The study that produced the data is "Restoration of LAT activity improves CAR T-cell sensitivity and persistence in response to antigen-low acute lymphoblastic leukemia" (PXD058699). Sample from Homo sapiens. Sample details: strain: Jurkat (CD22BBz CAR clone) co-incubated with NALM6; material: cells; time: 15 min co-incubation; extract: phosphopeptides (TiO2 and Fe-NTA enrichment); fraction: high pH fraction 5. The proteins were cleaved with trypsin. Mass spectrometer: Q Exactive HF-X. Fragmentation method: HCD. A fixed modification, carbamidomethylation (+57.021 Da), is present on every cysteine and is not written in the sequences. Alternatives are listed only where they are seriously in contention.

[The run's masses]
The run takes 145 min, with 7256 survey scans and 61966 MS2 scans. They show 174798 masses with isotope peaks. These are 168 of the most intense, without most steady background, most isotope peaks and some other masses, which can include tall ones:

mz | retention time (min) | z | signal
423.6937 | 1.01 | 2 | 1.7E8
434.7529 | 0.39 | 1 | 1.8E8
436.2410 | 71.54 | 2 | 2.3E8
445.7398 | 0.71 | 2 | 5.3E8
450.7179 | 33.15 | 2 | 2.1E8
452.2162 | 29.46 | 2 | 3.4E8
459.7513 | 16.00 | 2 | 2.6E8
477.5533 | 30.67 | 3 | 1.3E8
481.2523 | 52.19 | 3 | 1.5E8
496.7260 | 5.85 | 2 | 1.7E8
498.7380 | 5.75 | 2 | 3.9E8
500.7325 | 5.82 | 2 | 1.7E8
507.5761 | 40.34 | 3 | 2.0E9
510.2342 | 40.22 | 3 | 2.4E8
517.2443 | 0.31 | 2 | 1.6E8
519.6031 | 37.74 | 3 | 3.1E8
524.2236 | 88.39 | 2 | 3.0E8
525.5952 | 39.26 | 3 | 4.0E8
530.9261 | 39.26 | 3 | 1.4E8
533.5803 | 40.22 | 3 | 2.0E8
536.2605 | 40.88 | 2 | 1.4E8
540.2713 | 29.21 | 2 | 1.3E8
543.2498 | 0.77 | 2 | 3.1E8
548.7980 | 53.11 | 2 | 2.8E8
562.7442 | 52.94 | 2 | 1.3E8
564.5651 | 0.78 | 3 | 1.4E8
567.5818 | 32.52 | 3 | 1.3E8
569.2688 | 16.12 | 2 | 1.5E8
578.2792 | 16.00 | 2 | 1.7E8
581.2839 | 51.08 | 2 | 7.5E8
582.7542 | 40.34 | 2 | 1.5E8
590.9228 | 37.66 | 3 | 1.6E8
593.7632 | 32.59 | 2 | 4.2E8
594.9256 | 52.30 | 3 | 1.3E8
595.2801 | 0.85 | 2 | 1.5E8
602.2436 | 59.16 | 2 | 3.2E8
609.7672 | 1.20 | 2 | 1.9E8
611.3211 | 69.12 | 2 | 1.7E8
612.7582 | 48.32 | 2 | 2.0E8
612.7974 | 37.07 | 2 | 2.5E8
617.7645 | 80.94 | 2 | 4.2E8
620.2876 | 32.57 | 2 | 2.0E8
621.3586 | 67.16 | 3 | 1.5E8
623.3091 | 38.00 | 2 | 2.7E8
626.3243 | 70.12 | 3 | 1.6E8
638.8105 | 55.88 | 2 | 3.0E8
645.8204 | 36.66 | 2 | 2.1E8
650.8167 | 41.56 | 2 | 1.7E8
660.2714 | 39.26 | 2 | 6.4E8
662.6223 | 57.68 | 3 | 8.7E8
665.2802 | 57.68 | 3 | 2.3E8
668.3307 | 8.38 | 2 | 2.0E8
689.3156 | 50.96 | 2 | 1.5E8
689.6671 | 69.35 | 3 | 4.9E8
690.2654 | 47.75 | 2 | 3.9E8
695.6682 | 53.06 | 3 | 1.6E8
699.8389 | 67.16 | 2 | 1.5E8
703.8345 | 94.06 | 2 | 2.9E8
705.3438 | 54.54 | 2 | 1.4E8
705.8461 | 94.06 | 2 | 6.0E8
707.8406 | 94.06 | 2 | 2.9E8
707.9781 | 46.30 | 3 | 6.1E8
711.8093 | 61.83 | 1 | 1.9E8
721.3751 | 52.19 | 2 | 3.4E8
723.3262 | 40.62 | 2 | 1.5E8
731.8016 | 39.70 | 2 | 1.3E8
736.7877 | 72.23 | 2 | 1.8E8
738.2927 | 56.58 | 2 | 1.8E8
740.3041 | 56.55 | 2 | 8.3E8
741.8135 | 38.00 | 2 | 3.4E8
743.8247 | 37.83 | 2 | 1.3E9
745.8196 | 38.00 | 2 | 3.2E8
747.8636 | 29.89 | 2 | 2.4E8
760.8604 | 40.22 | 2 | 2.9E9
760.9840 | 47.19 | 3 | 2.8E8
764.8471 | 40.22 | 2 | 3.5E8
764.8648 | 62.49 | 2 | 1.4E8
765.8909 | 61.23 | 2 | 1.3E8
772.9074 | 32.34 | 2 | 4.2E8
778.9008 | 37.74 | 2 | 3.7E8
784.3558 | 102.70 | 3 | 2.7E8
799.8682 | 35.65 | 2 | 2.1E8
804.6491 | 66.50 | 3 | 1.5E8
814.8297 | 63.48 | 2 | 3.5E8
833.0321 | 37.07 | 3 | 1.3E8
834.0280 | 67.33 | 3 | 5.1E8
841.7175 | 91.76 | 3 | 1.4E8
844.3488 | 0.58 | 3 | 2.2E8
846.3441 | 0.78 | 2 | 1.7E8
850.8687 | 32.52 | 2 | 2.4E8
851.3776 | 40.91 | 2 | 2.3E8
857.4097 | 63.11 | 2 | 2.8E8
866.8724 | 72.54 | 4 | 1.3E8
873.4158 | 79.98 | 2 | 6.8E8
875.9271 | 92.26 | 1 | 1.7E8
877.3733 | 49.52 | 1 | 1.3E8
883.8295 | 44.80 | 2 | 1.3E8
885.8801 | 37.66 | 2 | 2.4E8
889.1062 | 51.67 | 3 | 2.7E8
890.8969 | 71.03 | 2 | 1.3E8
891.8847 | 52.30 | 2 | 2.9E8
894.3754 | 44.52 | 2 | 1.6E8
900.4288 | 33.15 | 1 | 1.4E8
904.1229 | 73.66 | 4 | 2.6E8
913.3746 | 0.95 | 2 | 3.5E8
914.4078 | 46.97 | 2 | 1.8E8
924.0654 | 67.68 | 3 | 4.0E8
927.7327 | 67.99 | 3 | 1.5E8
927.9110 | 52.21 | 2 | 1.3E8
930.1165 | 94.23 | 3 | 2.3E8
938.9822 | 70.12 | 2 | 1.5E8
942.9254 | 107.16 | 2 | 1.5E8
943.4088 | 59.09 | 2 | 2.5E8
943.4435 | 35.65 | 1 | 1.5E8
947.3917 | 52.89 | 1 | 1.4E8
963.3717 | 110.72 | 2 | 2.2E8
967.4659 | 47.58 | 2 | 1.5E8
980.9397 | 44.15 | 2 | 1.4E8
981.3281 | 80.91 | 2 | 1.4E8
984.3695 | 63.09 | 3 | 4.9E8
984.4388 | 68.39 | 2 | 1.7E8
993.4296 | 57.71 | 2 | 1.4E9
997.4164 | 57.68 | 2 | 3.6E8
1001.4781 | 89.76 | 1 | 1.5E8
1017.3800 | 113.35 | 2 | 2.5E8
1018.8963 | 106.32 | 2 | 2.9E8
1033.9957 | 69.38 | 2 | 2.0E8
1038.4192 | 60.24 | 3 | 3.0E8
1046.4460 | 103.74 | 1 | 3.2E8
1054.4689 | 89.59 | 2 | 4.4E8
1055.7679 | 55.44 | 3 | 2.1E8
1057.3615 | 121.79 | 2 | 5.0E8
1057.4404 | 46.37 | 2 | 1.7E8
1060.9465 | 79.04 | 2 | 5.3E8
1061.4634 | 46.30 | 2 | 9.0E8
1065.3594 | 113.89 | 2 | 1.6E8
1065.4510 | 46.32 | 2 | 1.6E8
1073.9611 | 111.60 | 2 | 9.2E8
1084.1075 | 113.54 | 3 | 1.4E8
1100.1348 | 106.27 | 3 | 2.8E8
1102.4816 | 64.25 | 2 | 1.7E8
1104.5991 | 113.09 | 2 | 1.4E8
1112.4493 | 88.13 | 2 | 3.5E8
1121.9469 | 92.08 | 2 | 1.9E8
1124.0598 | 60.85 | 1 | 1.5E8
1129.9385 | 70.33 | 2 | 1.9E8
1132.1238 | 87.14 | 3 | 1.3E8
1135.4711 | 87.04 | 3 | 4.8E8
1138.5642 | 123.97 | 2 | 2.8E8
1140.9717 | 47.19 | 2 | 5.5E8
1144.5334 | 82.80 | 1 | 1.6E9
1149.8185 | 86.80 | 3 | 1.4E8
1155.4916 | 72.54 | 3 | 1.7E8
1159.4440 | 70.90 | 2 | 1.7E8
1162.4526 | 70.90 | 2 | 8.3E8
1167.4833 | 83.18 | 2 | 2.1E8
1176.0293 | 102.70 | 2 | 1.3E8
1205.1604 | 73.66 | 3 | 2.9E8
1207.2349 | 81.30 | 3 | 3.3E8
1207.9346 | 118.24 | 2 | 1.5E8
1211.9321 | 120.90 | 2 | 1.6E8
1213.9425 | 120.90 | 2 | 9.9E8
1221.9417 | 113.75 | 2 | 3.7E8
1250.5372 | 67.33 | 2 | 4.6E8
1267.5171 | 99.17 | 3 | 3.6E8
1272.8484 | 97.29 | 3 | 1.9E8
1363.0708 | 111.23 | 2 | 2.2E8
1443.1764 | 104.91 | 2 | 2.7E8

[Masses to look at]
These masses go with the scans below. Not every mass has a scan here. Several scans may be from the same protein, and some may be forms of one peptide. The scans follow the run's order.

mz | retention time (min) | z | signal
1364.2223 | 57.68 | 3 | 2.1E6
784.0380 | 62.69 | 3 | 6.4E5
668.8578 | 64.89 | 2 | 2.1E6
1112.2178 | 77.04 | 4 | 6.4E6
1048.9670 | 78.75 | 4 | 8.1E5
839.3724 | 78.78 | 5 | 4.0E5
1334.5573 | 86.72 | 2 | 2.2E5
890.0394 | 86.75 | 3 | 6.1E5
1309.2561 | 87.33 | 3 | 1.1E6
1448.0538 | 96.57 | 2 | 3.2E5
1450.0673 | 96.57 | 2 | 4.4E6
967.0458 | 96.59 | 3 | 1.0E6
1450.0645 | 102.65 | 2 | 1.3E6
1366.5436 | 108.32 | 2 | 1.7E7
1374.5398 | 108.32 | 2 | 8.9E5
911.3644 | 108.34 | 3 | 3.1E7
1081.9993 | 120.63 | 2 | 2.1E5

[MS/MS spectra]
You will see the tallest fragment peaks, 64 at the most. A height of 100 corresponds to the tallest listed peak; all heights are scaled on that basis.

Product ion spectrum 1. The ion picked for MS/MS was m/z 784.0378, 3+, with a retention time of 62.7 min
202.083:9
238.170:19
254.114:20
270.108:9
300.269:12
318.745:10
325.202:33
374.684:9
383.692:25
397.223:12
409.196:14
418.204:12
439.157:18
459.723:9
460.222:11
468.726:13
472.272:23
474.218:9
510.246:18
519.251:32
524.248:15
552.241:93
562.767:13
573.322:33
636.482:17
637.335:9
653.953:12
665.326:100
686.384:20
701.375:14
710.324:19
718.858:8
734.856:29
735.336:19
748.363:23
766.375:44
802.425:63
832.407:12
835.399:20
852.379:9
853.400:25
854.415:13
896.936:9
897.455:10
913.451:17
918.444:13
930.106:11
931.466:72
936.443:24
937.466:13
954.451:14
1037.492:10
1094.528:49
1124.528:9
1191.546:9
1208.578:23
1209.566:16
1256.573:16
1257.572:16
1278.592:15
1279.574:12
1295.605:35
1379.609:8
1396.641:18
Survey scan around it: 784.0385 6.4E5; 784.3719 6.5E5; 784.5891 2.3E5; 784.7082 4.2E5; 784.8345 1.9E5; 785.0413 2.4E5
Fragment assignments: 238.170 y2 +SK[+4.0251], 325.202 y3 +S, 472.272 y4 +F, 573.322 y5 +T, 701.375 y6 +Q, 802.425 y7 +T, 931.466 y8 +E, 1094.528 y9 +Y, 1208.578 y10 +N, 1295.605 y11 +S, 1396.641 y12 +T, 439.157 b4, 552.241 b5 +I, 665.326 b6 +I, 766.375 b7 +T, 383.692 b7++, 853.400 b8 +S, 954.451 b9 +T, 1256.573 b12 +TSN, 710.324 b13++ +Y, 913.451 y8-H2O, 1191.546 y10-NH3, 1278.592 y11-NH3, 748.363 b7-H2O, 374.684 b7-H2O++, 835.399 b8-H2O, 418.204 b8-H2O++, 936.443 b9-H2O, 468.726 b9-H2O++, 1037.492 b10-H2O, 519.251 b10-H2O++, 1124.528 b11-H2O, 562.767 b11-H2O++, 524.248 a5, 202.083 int. SN, 1257.572 b12 M+1
Candidate: HGDEIITSTTSNYETQTFSSK[+4.0251] (99%)
From: Pre-mRNA-processing-splicing factor 8 (PRPF8, Q6P2Q9)

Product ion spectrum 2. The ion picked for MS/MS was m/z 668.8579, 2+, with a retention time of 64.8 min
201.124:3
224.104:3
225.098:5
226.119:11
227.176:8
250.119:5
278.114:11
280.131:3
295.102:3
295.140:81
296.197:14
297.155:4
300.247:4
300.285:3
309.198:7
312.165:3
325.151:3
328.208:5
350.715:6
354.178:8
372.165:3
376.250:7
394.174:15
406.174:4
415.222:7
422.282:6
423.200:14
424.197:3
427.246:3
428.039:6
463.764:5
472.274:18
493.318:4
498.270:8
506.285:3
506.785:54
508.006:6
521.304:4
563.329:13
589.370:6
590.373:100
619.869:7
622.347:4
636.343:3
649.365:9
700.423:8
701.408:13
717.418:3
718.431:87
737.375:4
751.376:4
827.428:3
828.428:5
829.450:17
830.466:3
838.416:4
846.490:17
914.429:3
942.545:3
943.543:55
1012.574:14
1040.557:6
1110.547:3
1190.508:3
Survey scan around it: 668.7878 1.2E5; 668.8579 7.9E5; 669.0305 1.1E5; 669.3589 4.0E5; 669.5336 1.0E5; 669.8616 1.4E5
Fragment assignments: 309.198 y2 +QR[+6.0201], 422.282 y3 +L, 493.318 y4 +A, 590.373 y5 +P, 718.431 y6 +Q, 846.490 y7 +Q, 943.543 y8 +P, 472.274 y8++, 1110.547 y9 +S[+79.9663], 227.176 b2 +LL, 394.174 b3 +S[+79.9663], 701.408 y6-NH3, 463.764 y8-NH3++, 506.785 y9-H3PO4++, 563.329 y10-H3PO4++, 296.197 b3-H3PO4, 521.304 b5-H3PO4, 649.365 b6-H3PO4, 619.869 parent-H3PO4++, 226.119 int. PQ, 297.155 int. QPA, 354.178 int. PQQ
Candidate: LLS[+79.9663]PQQPALQR[+6.0201] (99%)
From: Myocyte-specific enhancer factor 2D (MEF2D, Q14814)

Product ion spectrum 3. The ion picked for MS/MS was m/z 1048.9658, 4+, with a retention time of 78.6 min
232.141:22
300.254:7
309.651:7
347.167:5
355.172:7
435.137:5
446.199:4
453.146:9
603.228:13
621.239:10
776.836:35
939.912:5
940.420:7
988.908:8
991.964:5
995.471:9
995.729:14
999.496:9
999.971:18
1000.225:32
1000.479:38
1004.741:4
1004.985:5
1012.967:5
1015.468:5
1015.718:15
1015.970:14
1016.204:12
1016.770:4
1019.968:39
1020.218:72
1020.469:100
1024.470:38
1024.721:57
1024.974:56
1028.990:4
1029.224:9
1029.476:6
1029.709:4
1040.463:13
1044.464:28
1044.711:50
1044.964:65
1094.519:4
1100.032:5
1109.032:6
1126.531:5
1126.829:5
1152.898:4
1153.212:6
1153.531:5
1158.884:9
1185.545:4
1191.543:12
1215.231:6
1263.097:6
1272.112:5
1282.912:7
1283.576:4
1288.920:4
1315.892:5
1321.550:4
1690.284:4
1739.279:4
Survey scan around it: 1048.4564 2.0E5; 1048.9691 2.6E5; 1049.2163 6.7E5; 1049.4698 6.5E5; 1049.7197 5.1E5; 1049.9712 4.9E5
Fragment assignments: 232.141 y2 +GR, 347.167 y3 +D, 309.651 y5++ +RD, 446.199 y8++ +TGD, 776.836 y15++, 988.908 y19++, 1126.829 y33+++, 1191.543 y35+++ +PP, 1215.231 y36+++ +A, 453.146 b3 +ERS[+79.9663], 621.239 b5 +PA, 1109.032 b21++, 1282.912 b37+++, 939.912 y19-H3PO4++, 355.172 b3-H3PO4, 435.137 b3-H2O, 603.228 b5-H2O, 1100.032 b21-H2O++, 1272.112 b25-H3PO4++, 1739.279 b35-H3PO4++, 1024.470 parent-H3PO4++++, 1044.464 parent-H2O++++, 1044.711 parent-NH3++++, 940.420 y19-H3PO4++ M+1, 1024.721 parent-H3PO4++++ M+1, 1024.974 parent-H3PO4++++ M+2, 1044.964 parent-NH3++++ M+1
Candidate: ERS[+79.9663]PAPPPPAVFPAARPEPGDGLSS[+79.9663]PAGGSYETGDRDDGR (80%); else ERS[+79.9663]PAPPPPAVFPAARPEPGDGLS[+79.9663]SPAGGSYETGDRDDGR (10%)
Localization is not certain.
From: Myocyte-specific enhancer factor 2D (MEF2D, Q14814)

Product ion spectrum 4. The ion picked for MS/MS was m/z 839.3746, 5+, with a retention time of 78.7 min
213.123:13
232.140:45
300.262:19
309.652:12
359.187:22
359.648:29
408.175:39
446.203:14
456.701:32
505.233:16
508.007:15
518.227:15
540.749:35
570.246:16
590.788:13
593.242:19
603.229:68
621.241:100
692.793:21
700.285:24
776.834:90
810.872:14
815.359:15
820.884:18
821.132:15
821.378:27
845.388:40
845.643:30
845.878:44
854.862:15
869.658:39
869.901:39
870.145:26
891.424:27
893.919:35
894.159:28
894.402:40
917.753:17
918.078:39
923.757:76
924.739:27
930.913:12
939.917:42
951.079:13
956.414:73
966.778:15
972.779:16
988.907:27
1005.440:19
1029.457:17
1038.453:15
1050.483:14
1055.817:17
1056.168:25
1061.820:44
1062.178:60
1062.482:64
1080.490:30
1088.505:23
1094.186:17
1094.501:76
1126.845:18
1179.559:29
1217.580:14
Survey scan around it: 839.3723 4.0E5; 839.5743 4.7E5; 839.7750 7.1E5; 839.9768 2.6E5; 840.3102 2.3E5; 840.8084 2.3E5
Fragment assignments: 232.140 y2 +GR, 309.652 y5++ +RDD, 446.203 y8++ +TGD, 692.793 y13++, 776.834 y15++ +PA, 518.227 y15+++, 988.907 y19++, 956.414 y28+++, 1005.440 y29+++ +F, 1038.453 y30+++ +V, 1094.501 y32+++ +PA, 1126.845 y33+++ +P, 621.241 b5, 359.648 b6++ +P, 815.359 b7 +P, 408.175 b7++, 456.701 b8++ +P, 505.233 b9++ +P, 1080.490 b10 +A, 540.749 b10++, 1179.559 b11 +V, 854.862 y17-H3PO4++, 939.917 y19-H3PO4++, 603.229 b5-H2O, 700.285 b6-H2O, 359.187 b7-H3PO4++, 894.402 b8-H2O, 1062.482 b10-H2O, 593.242 a5
Candidate: ERS[+79.9663]PAPPPPAVFPAARPEPGDGLSS[+79.9663]PAGGSYETGDRDDGR (75%); else ERS[+79.9663]PAPPPPAVFPAARPEPGDGLS[+79.9663]SPAGGSYETGDRDDGR (15%)
Localization is not certain.
From: Myocyte-specific enhancer factor 2D (MEF2D, Q14814)

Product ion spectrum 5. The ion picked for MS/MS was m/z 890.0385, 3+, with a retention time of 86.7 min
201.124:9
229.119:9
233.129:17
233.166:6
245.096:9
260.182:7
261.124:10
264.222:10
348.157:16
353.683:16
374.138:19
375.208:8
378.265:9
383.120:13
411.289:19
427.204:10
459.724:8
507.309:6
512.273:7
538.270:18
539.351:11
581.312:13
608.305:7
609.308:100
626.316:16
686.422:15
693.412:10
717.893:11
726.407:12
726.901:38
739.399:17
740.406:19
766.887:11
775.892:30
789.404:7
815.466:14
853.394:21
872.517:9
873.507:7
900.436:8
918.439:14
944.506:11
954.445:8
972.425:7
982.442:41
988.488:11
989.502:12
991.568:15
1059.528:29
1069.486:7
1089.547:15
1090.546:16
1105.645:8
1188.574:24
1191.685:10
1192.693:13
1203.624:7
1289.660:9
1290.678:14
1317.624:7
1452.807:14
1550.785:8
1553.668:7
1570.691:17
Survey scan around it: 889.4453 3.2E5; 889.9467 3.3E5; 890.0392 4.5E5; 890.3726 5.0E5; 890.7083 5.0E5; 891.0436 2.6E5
Fragment assignments: 264.222 y2 +IK[+4.0251], 411.289 y3 +F, 539.351 y4 +Q, 686.422 y5 +F, 815.466 y6 +E, 944.506 y7 +E, 1059.528 y8 +D, 1188.574 y9 +E, 1317.624 y10 +E, 260.182 b2 +R[+6.0201]P, 375.208 b3 +D, 538.270 b4 +Y, 609.308 b5 +A, 353.683 b6++ +P, 853.394 b7 +M[+15.9949], 427.204 b7++, 982.442 b8 +E, 1069.486 b9 +S, 261.124 b4-NH3++, 789.404 b7-CH4SO, 918.439 b8-CH4SO, 581.312 a5, 954.445 a8, 245.096 int. PM[+15.9949], 374.138 int. PM[+15.9949]E
Candidate: R[+6.0201]PDYAPM[+15.9949]ESS[+79.9663]DEEDEEFQFIK[+4.0251] (85%); else R[+6.0201]PDYAPM[+15.9949]ES[+79.9663]SDEEDEEFQFIK[+4.0251] (10%)
Localization is not certain.
From: Microfibrillar-associated protein 1 (MFAP1, P55081)

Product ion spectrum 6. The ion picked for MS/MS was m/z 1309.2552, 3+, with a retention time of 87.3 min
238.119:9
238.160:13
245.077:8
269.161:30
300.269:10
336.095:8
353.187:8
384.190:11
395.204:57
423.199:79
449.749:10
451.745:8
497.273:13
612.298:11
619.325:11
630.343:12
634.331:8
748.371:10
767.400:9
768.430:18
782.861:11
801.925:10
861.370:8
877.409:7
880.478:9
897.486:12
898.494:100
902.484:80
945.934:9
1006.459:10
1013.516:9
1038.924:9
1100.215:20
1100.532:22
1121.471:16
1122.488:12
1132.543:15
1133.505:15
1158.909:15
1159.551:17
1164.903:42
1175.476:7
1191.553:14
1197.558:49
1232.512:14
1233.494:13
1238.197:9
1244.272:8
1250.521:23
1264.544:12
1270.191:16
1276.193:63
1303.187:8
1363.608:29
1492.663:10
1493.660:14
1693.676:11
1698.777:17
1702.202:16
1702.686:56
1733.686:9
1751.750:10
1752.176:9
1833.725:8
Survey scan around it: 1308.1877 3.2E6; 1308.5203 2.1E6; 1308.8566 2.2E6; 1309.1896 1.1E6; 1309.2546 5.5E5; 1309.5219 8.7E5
Fragment assignments: 238.160 y2 +GR[+6.0201], 353.187 y3 +D, 630.343 y5 +R[+6.0201]D, 782.861 y15++, 1698.777 y33++, 1197.558 y35+++ +PP, 336.095 b3 +S[+79.9663]PA, 1264.544 y11-H2O, 945.934 y19-H3PO4++, 238.119 b3-H3PO4, 1191.553 b12-H2O, 1132.543 b23-H3PO4++
Candidate: S[+79.9663]PAPPPPAVFPAAR[+6.0201]PEPGDGLSS[+79.9663]PAGGSYETGDR[+6.0201]DDGR[+6.0201] (50%); else S[+79.9663]PAPPPPAVFPAAR[+6.0201]PEPGDGLS[+79.9663]SPAGGSYETGDR[+6.0201]DDGR[+6.0201] (5%)
Localization is not certain.
From: Myocyte-specific enhancer factor 2D (MEF2D, Q14814), if the peptide is right

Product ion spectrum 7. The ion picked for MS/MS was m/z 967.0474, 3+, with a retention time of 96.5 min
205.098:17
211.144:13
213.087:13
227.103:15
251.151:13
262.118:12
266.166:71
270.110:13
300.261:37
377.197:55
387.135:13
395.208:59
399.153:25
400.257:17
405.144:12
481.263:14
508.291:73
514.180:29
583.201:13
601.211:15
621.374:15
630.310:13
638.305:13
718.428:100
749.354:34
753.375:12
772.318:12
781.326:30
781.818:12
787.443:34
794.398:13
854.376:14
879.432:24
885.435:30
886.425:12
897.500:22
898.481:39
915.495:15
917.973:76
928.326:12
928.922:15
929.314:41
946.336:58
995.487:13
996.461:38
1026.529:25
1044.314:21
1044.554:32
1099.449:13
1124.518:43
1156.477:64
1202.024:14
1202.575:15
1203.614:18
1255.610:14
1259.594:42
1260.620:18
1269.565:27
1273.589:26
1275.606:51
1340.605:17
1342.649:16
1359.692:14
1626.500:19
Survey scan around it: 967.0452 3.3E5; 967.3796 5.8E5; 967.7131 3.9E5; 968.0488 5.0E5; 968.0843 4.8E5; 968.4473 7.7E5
Fragment assignments: 266.166 y2 +DK[+4.0251], 395.208 y3 +E, 508.291 y4 +L, 621.374 y5 +L, 718.428 y6 +P, 885.435 y7 +S[+79.9663], 1255.610 y10 +LEQ, 1342.649 y11 +S, 205.098 b2 +GF, 1044.314 b9, 377.197 y3-H2O, 787.443 y7-H3PO4, 995.487 y8-H2O, 996.461 y8-NH3, 1044.554 y9-H3PO4, 1124.518 y9-H2O, 1359.692 y12-H3PO4, 879.432 y16-H3PO4++, 946.336 b9-H3PO4, 1626.500 b15-H2O, 211.144 int. PL, 213.087 int. PD, 227.103 int. PE, 262.118 int. FN, 270.110 int. PDG, 399.153 int. EPDG, 514.180 int. PDGED, 601.211 int. PDGEDS
Candidate: GFNGCDS[+79.9663]PEPDGEDSLEQS[+79.9663]PLLEDK[+4.0251] (99%)
From: Myocyte-specific enhancer factor 2D (MEF2D, Q14814)

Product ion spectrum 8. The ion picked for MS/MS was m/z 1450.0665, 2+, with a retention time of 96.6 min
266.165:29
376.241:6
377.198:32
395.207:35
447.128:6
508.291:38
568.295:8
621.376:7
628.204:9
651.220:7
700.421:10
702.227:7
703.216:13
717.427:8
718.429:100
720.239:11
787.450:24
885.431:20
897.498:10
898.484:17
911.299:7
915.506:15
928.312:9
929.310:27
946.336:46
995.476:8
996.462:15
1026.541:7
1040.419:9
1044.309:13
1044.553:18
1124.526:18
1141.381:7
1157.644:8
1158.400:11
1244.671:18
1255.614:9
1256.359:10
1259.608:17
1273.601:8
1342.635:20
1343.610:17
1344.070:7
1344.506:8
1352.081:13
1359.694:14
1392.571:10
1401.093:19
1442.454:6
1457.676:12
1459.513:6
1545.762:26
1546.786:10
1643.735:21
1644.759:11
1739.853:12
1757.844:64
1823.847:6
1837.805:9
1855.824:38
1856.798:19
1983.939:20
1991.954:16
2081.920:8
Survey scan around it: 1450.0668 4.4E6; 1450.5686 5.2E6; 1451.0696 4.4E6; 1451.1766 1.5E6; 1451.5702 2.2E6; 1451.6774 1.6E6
The same neutral mass as scan 7, at another charge and at about the same time. The peaks in common include that scan's y2, y3, y4, y5, y6, y7, y10 and y11.
Fragment assignments: 266.165 y2 +DK[+4.0251], 395.207 y3 +E, 508.291 y4 +L, 621.376 y5 +L, 718.429 y6 +P, 885.431 y7 +S[+79.9663], 1255.614 y10 +LEQ, 1342.635 y11 +S, 1457.676 y12 +D, 1643.735 y14 +GE, 1855.824 y16 +PD, 2081.920 y18 +PE, 651.220 b6, 1044.309 b9 +S[+79.9663]PE, 1442.454 b13, 377.198 y3-H2O, 700.421 y6-H2O, 787.450 y7-H3PO4, 915.506 y8-H3PO4, 995.476 y8-H2O, 996.462 y8-NH3, 1044.553 y9-H3PO4, 1124.526 y9-H2O, 1157.644 y10-H3PO4, 1244.671 y11-H3PO4, 1359.694 y12-H3PO4, 1545.762 y14-H3PO4, 1757.844 y16-H3PO4, 1837.805 y16-H2O, 1983.939 y18-H3PO4, 720.239 b7-H3PO4, 946.336 b9-H3PO4, 1459.513 b14-H3PO4, 447.128 int. NGCD, 568.295 int. PLLED
Candidate: GFNGCDS[+79.9663]PEPDGEDSLEQS[+79.9663]PLLEDK[+4.0251] (99%)
From: Myocyte-specific enhancer factor 2D (MEF2D, Q14814)

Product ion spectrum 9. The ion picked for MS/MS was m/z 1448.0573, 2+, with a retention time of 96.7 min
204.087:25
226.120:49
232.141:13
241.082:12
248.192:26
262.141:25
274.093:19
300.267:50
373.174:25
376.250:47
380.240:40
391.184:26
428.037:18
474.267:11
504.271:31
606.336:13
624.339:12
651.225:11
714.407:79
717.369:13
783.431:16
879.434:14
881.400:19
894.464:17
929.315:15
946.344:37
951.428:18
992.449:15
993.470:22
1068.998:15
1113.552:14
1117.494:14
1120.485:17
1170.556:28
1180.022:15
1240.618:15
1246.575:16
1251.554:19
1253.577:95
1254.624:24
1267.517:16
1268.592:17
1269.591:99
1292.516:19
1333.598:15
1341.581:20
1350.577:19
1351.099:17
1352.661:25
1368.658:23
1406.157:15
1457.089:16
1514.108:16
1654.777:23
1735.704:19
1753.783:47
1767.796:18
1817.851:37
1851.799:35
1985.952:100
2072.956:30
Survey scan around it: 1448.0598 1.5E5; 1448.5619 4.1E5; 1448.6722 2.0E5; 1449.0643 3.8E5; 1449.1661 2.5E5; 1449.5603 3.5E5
Compared with scan 8, this peptide measures about 4.02 Da lighter. Shared peaks include that scan's b6. Shifted by that mass: that scan's y2 to 262.141, y3 to 391.184, y4 to 504.271, y6 to 714.407, y7 to 881.400.
Fragment assignments: 262.141 y2 +DK, 391.184 y3 +E, 504.271 y4 +L, 714.407 y6 +PL, 881.400 y7 +S[+79.9663], 1851.799 y16, 651.225 b6, 373.174 y3-H2O, 783.431 y7-H3PO4, 992.449 y8-NH3, 1120.485 y9-H2O, 946.344 b9-H3PO4
Candidate: GFNGCDS[+79.9663]PEPDGEDSLEQS[+79.9663]PLLEDK (85%)
From: Myocyte-specific enhancer factor 2D (MEF2D, Q14814)

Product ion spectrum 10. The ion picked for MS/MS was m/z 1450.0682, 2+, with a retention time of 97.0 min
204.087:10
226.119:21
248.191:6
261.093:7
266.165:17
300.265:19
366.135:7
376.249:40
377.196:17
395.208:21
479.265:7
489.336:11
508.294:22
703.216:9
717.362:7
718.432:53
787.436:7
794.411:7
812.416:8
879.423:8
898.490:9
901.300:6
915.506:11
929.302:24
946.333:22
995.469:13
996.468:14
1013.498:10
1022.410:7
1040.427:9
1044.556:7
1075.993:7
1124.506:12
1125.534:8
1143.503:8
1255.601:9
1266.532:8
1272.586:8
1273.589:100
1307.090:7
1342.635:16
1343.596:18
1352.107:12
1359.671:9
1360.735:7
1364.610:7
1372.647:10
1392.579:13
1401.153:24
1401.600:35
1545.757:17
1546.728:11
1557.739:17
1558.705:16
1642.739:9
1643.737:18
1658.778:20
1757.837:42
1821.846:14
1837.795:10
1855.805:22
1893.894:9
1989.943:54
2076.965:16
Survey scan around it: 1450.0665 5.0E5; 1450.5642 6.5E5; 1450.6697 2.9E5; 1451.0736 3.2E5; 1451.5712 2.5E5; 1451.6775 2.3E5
Same neutral mass as scan 7, at another charge. The peaks in common include scan 7's y2, y3, y4, y6, y10 and y11.
Fragment assignments: 266.165 y2 +DK[+4.0251], 395.208 y3 +E, 508.294 y4 +L, 718.432 y6 +PL, 1013.498 y8 +QS[+79.9663], 1255.601 y10 +LE, 1342.635 y11 +S, 1643.737 y14 +GED, 1855.805 y16 +PD, 377.196 y3-H2O, 787.436 y7-H3PO4, 915.506 y8-H3PO4, 995.469 y8-H2O, 996.468 y8-NH3, 1044.556 y9-H3PO4, 1124.506 y9-H2O, 1359.671 y12-H3PO4, 1545.757 y14-H3PO4, 1757.837 y16-H3PO4, 1837.795 y16-H2O, 879.423 y16-H3PO4++, 946.333 b9-H3PO4
Candidate: GFNGCDS[+79.9663]PEPDGEDSLEQS[+79.9663]PLLEDK[+4.0251] (99%)
From: Myocyte-specific enhancer factor 2D (MEF2D, Q14814)

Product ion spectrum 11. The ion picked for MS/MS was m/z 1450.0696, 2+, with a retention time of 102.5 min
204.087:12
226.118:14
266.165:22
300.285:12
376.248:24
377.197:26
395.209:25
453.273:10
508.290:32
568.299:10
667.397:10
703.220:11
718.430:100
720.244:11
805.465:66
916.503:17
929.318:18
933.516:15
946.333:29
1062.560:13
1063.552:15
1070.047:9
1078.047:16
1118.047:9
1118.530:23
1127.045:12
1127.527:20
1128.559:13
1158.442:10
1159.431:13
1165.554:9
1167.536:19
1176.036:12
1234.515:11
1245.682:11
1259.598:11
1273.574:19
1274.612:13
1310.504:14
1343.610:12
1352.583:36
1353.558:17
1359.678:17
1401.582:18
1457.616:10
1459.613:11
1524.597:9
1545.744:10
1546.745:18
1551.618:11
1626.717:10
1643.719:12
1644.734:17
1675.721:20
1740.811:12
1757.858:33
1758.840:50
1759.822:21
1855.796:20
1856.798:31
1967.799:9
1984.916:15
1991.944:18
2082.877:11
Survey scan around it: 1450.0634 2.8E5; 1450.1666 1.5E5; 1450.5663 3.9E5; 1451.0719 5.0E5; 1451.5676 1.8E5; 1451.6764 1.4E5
Same precursor as scan 10, but 5 min later. A modification may sit on another residue here, which would move the fragments between the two sites. The peaks in common include scan 10's y2, y3, y4, y6, y14 and y16.
Fragment assignments: 266.165 y2 +DK[+4.0251], 395.209 y3 +E, 508.290 y4 +L, 718.430 y6 +PL, 805.465 y7 +S, 933.516 y8 +Q, 1062.560 y9 +E, 1643.719 y14, 1855.796 y16 +PD, 377.197 y3-H2O, 916.503 y8-NH3, 1359.678 y12-H3PO4, 1545.744 y14-H3PO4, 1626.717 y14-NH3, 1757.858 y16-H3PO4, 1967.799 y17-NH3, 720.244 b7-H3PO4, 946.333 b9-H3PO4, 453.273 int. PLLE, 568.299 int. PLLED, 1546.745 y14-H3PO4 M+1, 1644.734 y14 M+1, 1856.798 y16 M+1
Candidate: GFNGCDS[+79.9663]PEPDGEDS[+79.9663]LEQSPLLEDK[+4.0251] (90%)
From: Myocyte-specific enhancer factor 2D (MEF2D, Q14814)

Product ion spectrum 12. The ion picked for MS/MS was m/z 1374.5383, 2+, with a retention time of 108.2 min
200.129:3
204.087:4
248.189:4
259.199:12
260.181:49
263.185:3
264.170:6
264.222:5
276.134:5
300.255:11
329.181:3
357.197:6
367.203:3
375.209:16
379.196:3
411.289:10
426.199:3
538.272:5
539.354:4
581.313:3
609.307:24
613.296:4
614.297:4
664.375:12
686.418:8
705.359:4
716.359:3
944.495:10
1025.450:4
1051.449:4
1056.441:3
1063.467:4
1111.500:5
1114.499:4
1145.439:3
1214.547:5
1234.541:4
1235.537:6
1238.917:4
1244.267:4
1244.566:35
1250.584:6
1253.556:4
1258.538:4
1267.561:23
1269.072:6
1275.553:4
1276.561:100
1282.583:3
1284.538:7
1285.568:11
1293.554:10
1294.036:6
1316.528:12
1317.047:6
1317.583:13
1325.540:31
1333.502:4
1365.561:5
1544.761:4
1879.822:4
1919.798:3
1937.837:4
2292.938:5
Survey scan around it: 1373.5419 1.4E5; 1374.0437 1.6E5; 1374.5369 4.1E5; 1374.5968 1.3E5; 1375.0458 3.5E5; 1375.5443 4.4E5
Against scan 5, the neutral mass is about 79.97 Da heavier. Recurring here: that scan's b3, b4, b5, y2, y3, y4, y5 and y7.
Fragment assignments: 264.222 y2 +IK[+4.0251], 411.289 y3 +F, 539.354 y4 +Q, 686.418 y5 +F, 944.495 y7 +EE, 260.181 b2 +R[+6.0201]P, 375.209 b3 +D, 538.272 b4 +Y, 609.307 b5 +A, 357.197 b3-H2O, 1051.449 b9-H3PO4, 1333.502 b11-H3PO4, 581.313 a5, 1325.540 parent-H3PO4++
Candidate: R[+6.0201]PDYAPM[+15.9949]ES[+79.9663]S[+79.9663]DEEDEEFQFIK[+4.0251] (99%)
From: Microfibrillar-associated protein 1 (MFAP1, P55081)

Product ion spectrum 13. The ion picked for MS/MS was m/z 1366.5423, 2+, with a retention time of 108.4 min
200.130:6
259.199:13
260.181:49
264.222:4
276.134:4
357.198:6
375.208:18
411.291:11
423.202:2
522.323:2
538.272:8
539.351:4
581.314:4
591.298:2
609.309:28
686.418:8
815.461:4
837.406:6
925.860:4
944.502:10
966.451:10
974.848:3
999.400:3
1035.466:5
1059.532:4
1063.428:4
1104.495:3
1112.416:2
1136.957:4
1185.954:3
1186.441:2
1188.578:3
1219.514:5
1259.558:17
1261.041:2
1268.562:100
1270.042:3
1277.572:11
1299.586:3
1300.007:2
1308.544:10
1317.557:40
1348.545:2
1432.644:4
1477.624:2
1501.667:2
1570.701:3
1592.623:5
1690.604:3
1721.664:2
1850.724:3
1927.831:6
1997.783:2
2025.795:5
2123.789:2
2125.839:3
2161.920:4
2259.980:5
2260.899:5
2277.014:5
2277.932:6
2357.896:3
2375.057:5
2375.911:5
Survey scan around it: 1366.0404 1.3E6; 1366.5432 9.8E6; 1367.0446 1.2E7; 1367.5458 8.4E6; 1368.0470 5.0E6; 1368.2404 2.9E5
Relative to scan 12, the neutral mass is about 15.99 Da lighter. The peaks in common include that scan's b3, b4, b5, y2, y3, y4, y5 and y7.
Fragment assignments: 264.222 y2 +IK[+4.0251], 411.291 y3 +F, 539.351 y4 +Q, 686.418 y5 +F, 815.461 y6 +E, 944.502 y7 +E, 1059.532 y8 +D, 1188.578 y9 +E, 1432.644 y11 +DE, 2123.789 y16, 2357.896 y18 +YA, 260.181 b2 +R[+6.0201]P, 375.208 b3 +D, 538.272 b4 +Y, 609.309 b5 +A, 837.406 b7 +PM, 966.451 b8 +E, 522.323 y4-NH3, 1501.667 y12-H3PO4, 2025.795 y16-H3PO4, 357.198 b3-H2O, 591.298 b5-H2O, 1035.466 b9-H3PO4, 1690.604 b14-H3PO4, 974.848 b16-H3PO4++, 1112.416 b18-H3PO4++, 1185.954 b19-H3PO4++, 581.314 a5, 1317.557 parent-H3PO4++, 276.134 int. FQ, 423.202 int. FQF
Candidate: R[+6.0201]PDYAPMES[+79.9663]S[+79.9663]DEEDEEFQFIK[+4.0251] (99%)
From: Microfibrillar-associated protein 1 (MFAP1, P55081)

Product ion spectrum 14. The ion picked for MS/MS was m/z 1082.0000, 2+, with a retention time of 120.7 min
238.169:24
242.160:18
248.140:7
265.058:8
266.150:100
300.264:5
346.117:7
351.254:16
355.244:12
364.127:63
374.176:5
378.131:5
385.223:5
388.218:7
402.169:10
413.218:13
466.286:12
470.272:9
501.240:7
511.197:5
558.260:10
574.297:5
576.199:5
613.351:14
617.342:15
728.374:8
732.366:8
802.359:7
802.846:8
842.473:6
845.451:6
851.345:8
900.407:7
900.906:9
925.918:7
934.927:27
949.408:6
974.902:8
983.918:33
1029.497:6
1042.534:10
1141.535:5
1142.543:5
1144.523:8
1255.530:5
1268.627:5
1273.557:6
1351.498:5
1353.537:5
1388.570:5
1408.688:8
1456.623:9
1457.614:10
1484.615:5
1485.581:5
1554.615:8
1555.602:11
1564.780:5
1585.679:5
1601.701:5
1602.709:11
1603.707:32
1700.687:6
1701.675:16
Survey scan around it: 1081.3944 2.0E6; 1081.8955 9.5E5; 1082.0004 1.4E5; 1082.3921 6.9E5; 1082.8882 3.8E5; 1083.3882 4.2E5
Fragment assignments: 388.218 y4, 574.297 y5 +W, 1042.534 y11, 1268.627 y13 +PE, 402.169 b3 +[+42.0106]-MDL, 501.240 b4 +V, 558.260 b5 +G, 728.374 b7 +VA, 1408.688 y15-H3PO4, 1564.780 y17-H3PO4, 374.176 a3
Candidate: [+42.0106]-MDLVGVAS[+79.9663]PEPGTAAAWGPSK (90%)
From: Serine/threonine-protein kinase RIO3 (RIOK3, O14730)

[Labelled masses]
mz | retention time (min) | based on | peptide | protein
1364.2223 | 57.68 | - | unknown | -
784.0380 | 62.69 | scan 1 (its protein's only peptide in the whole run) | HGDEIITSTTSNYETQTFSSK[+4.0251] | PRPF8 (rests on one peptide)
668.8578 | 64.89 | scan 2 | LLS[+79.9663]PQQPALQR[+6.0201] | MEF2D
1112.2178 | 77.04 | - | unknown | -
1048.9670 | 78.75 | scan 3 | ERS[+79.9663]PAPPPPAVFPAARPEPGDGLSS[+79.9663]PAGGSYETGDRDDGR (site uncertain) | MEF2D
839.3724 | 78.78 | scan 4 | ERS[+79.9663]PAPPPPAVFPAARPEPGDGLSS[+79.9663]PAGGSYETGDRDDGR (site uncertain) | MEF2D
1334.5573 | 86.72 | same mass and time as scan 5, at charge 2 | R[+6.0201]PDYAPM[+15.9949]ESS[+79.9663]DEEDEEFQFIK[+4.0251] (site uncertain) | MFAP1
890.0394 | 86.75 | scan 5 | R[+6.0201]PDYAPM[+15.9949]ESS[+79.9663]DEEDEEFQFIK[+4.0251] (site uncertain) | MFAP1
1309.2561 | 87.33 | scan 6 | S[+79.9663]PAPPPPAVFPAAR[+6.0201]PEPGDGLSS[+79.9663]PAGGSYETGDR[+6.0201]DDGR[+6.0201] (uncertain) | MEF2D, if the peptide is right
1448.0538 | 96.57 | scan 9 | GFNGCDS[+79.9663]PEPDGEDSLEQS[+79.9663]PLLEDK | MEF2D
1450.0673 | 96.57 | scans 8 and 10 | GFNGCDS[+79.9663]PEPDGEDSLEQS[+79.9663]PLLEDK[+4.0251] | MEF2D
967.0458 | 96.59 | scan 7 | GFNGCDS[+79.9663]PEPDGEDSLEQS[+79.9663]PLLEDK[+4.0251] | MEF2D
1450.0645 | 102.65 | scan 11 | GFNGCDS[+79.9663]PEPDGEDS[+79.9663]LEQSPLLEDK[+4.0251] | MEF2D
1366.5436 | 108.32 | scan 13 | R[+6.0201]PDYAPMES[+79.9663]S[+79.9663]DEEDEEFQFIK[+4.0251] | MFAP1
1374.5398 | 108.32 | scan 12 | R[+6.0201]PDYAPM[+15.9949]ES[+79.9663]S[+79.9663]DEEDEEFQFIK[+4.0251] | MFAP1
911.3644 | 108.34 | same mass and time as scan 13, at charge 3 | R[+6.0201]PDYAPMES[+79.9663]S[+79.9663]DEEDEEFQFIK[+4.0251] | MFAP1
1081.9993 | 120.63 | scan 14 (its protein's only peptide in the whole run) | [+42.0106]-MDLVGVAS[+79.9663]PEPGTAAAWGPSK | RIOK3 (rests on one peptide)

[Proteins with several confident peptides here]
- Scans 2, 3, 4, 7, 8, 9, 10 and 11: 3 peptides of Myocyte-specific enhancer factor 2D (MEF2D, Q14814). These scans cover residues 92-116, 178-188 and 448-487 of its 521 residues. Scan 6 may belong here too.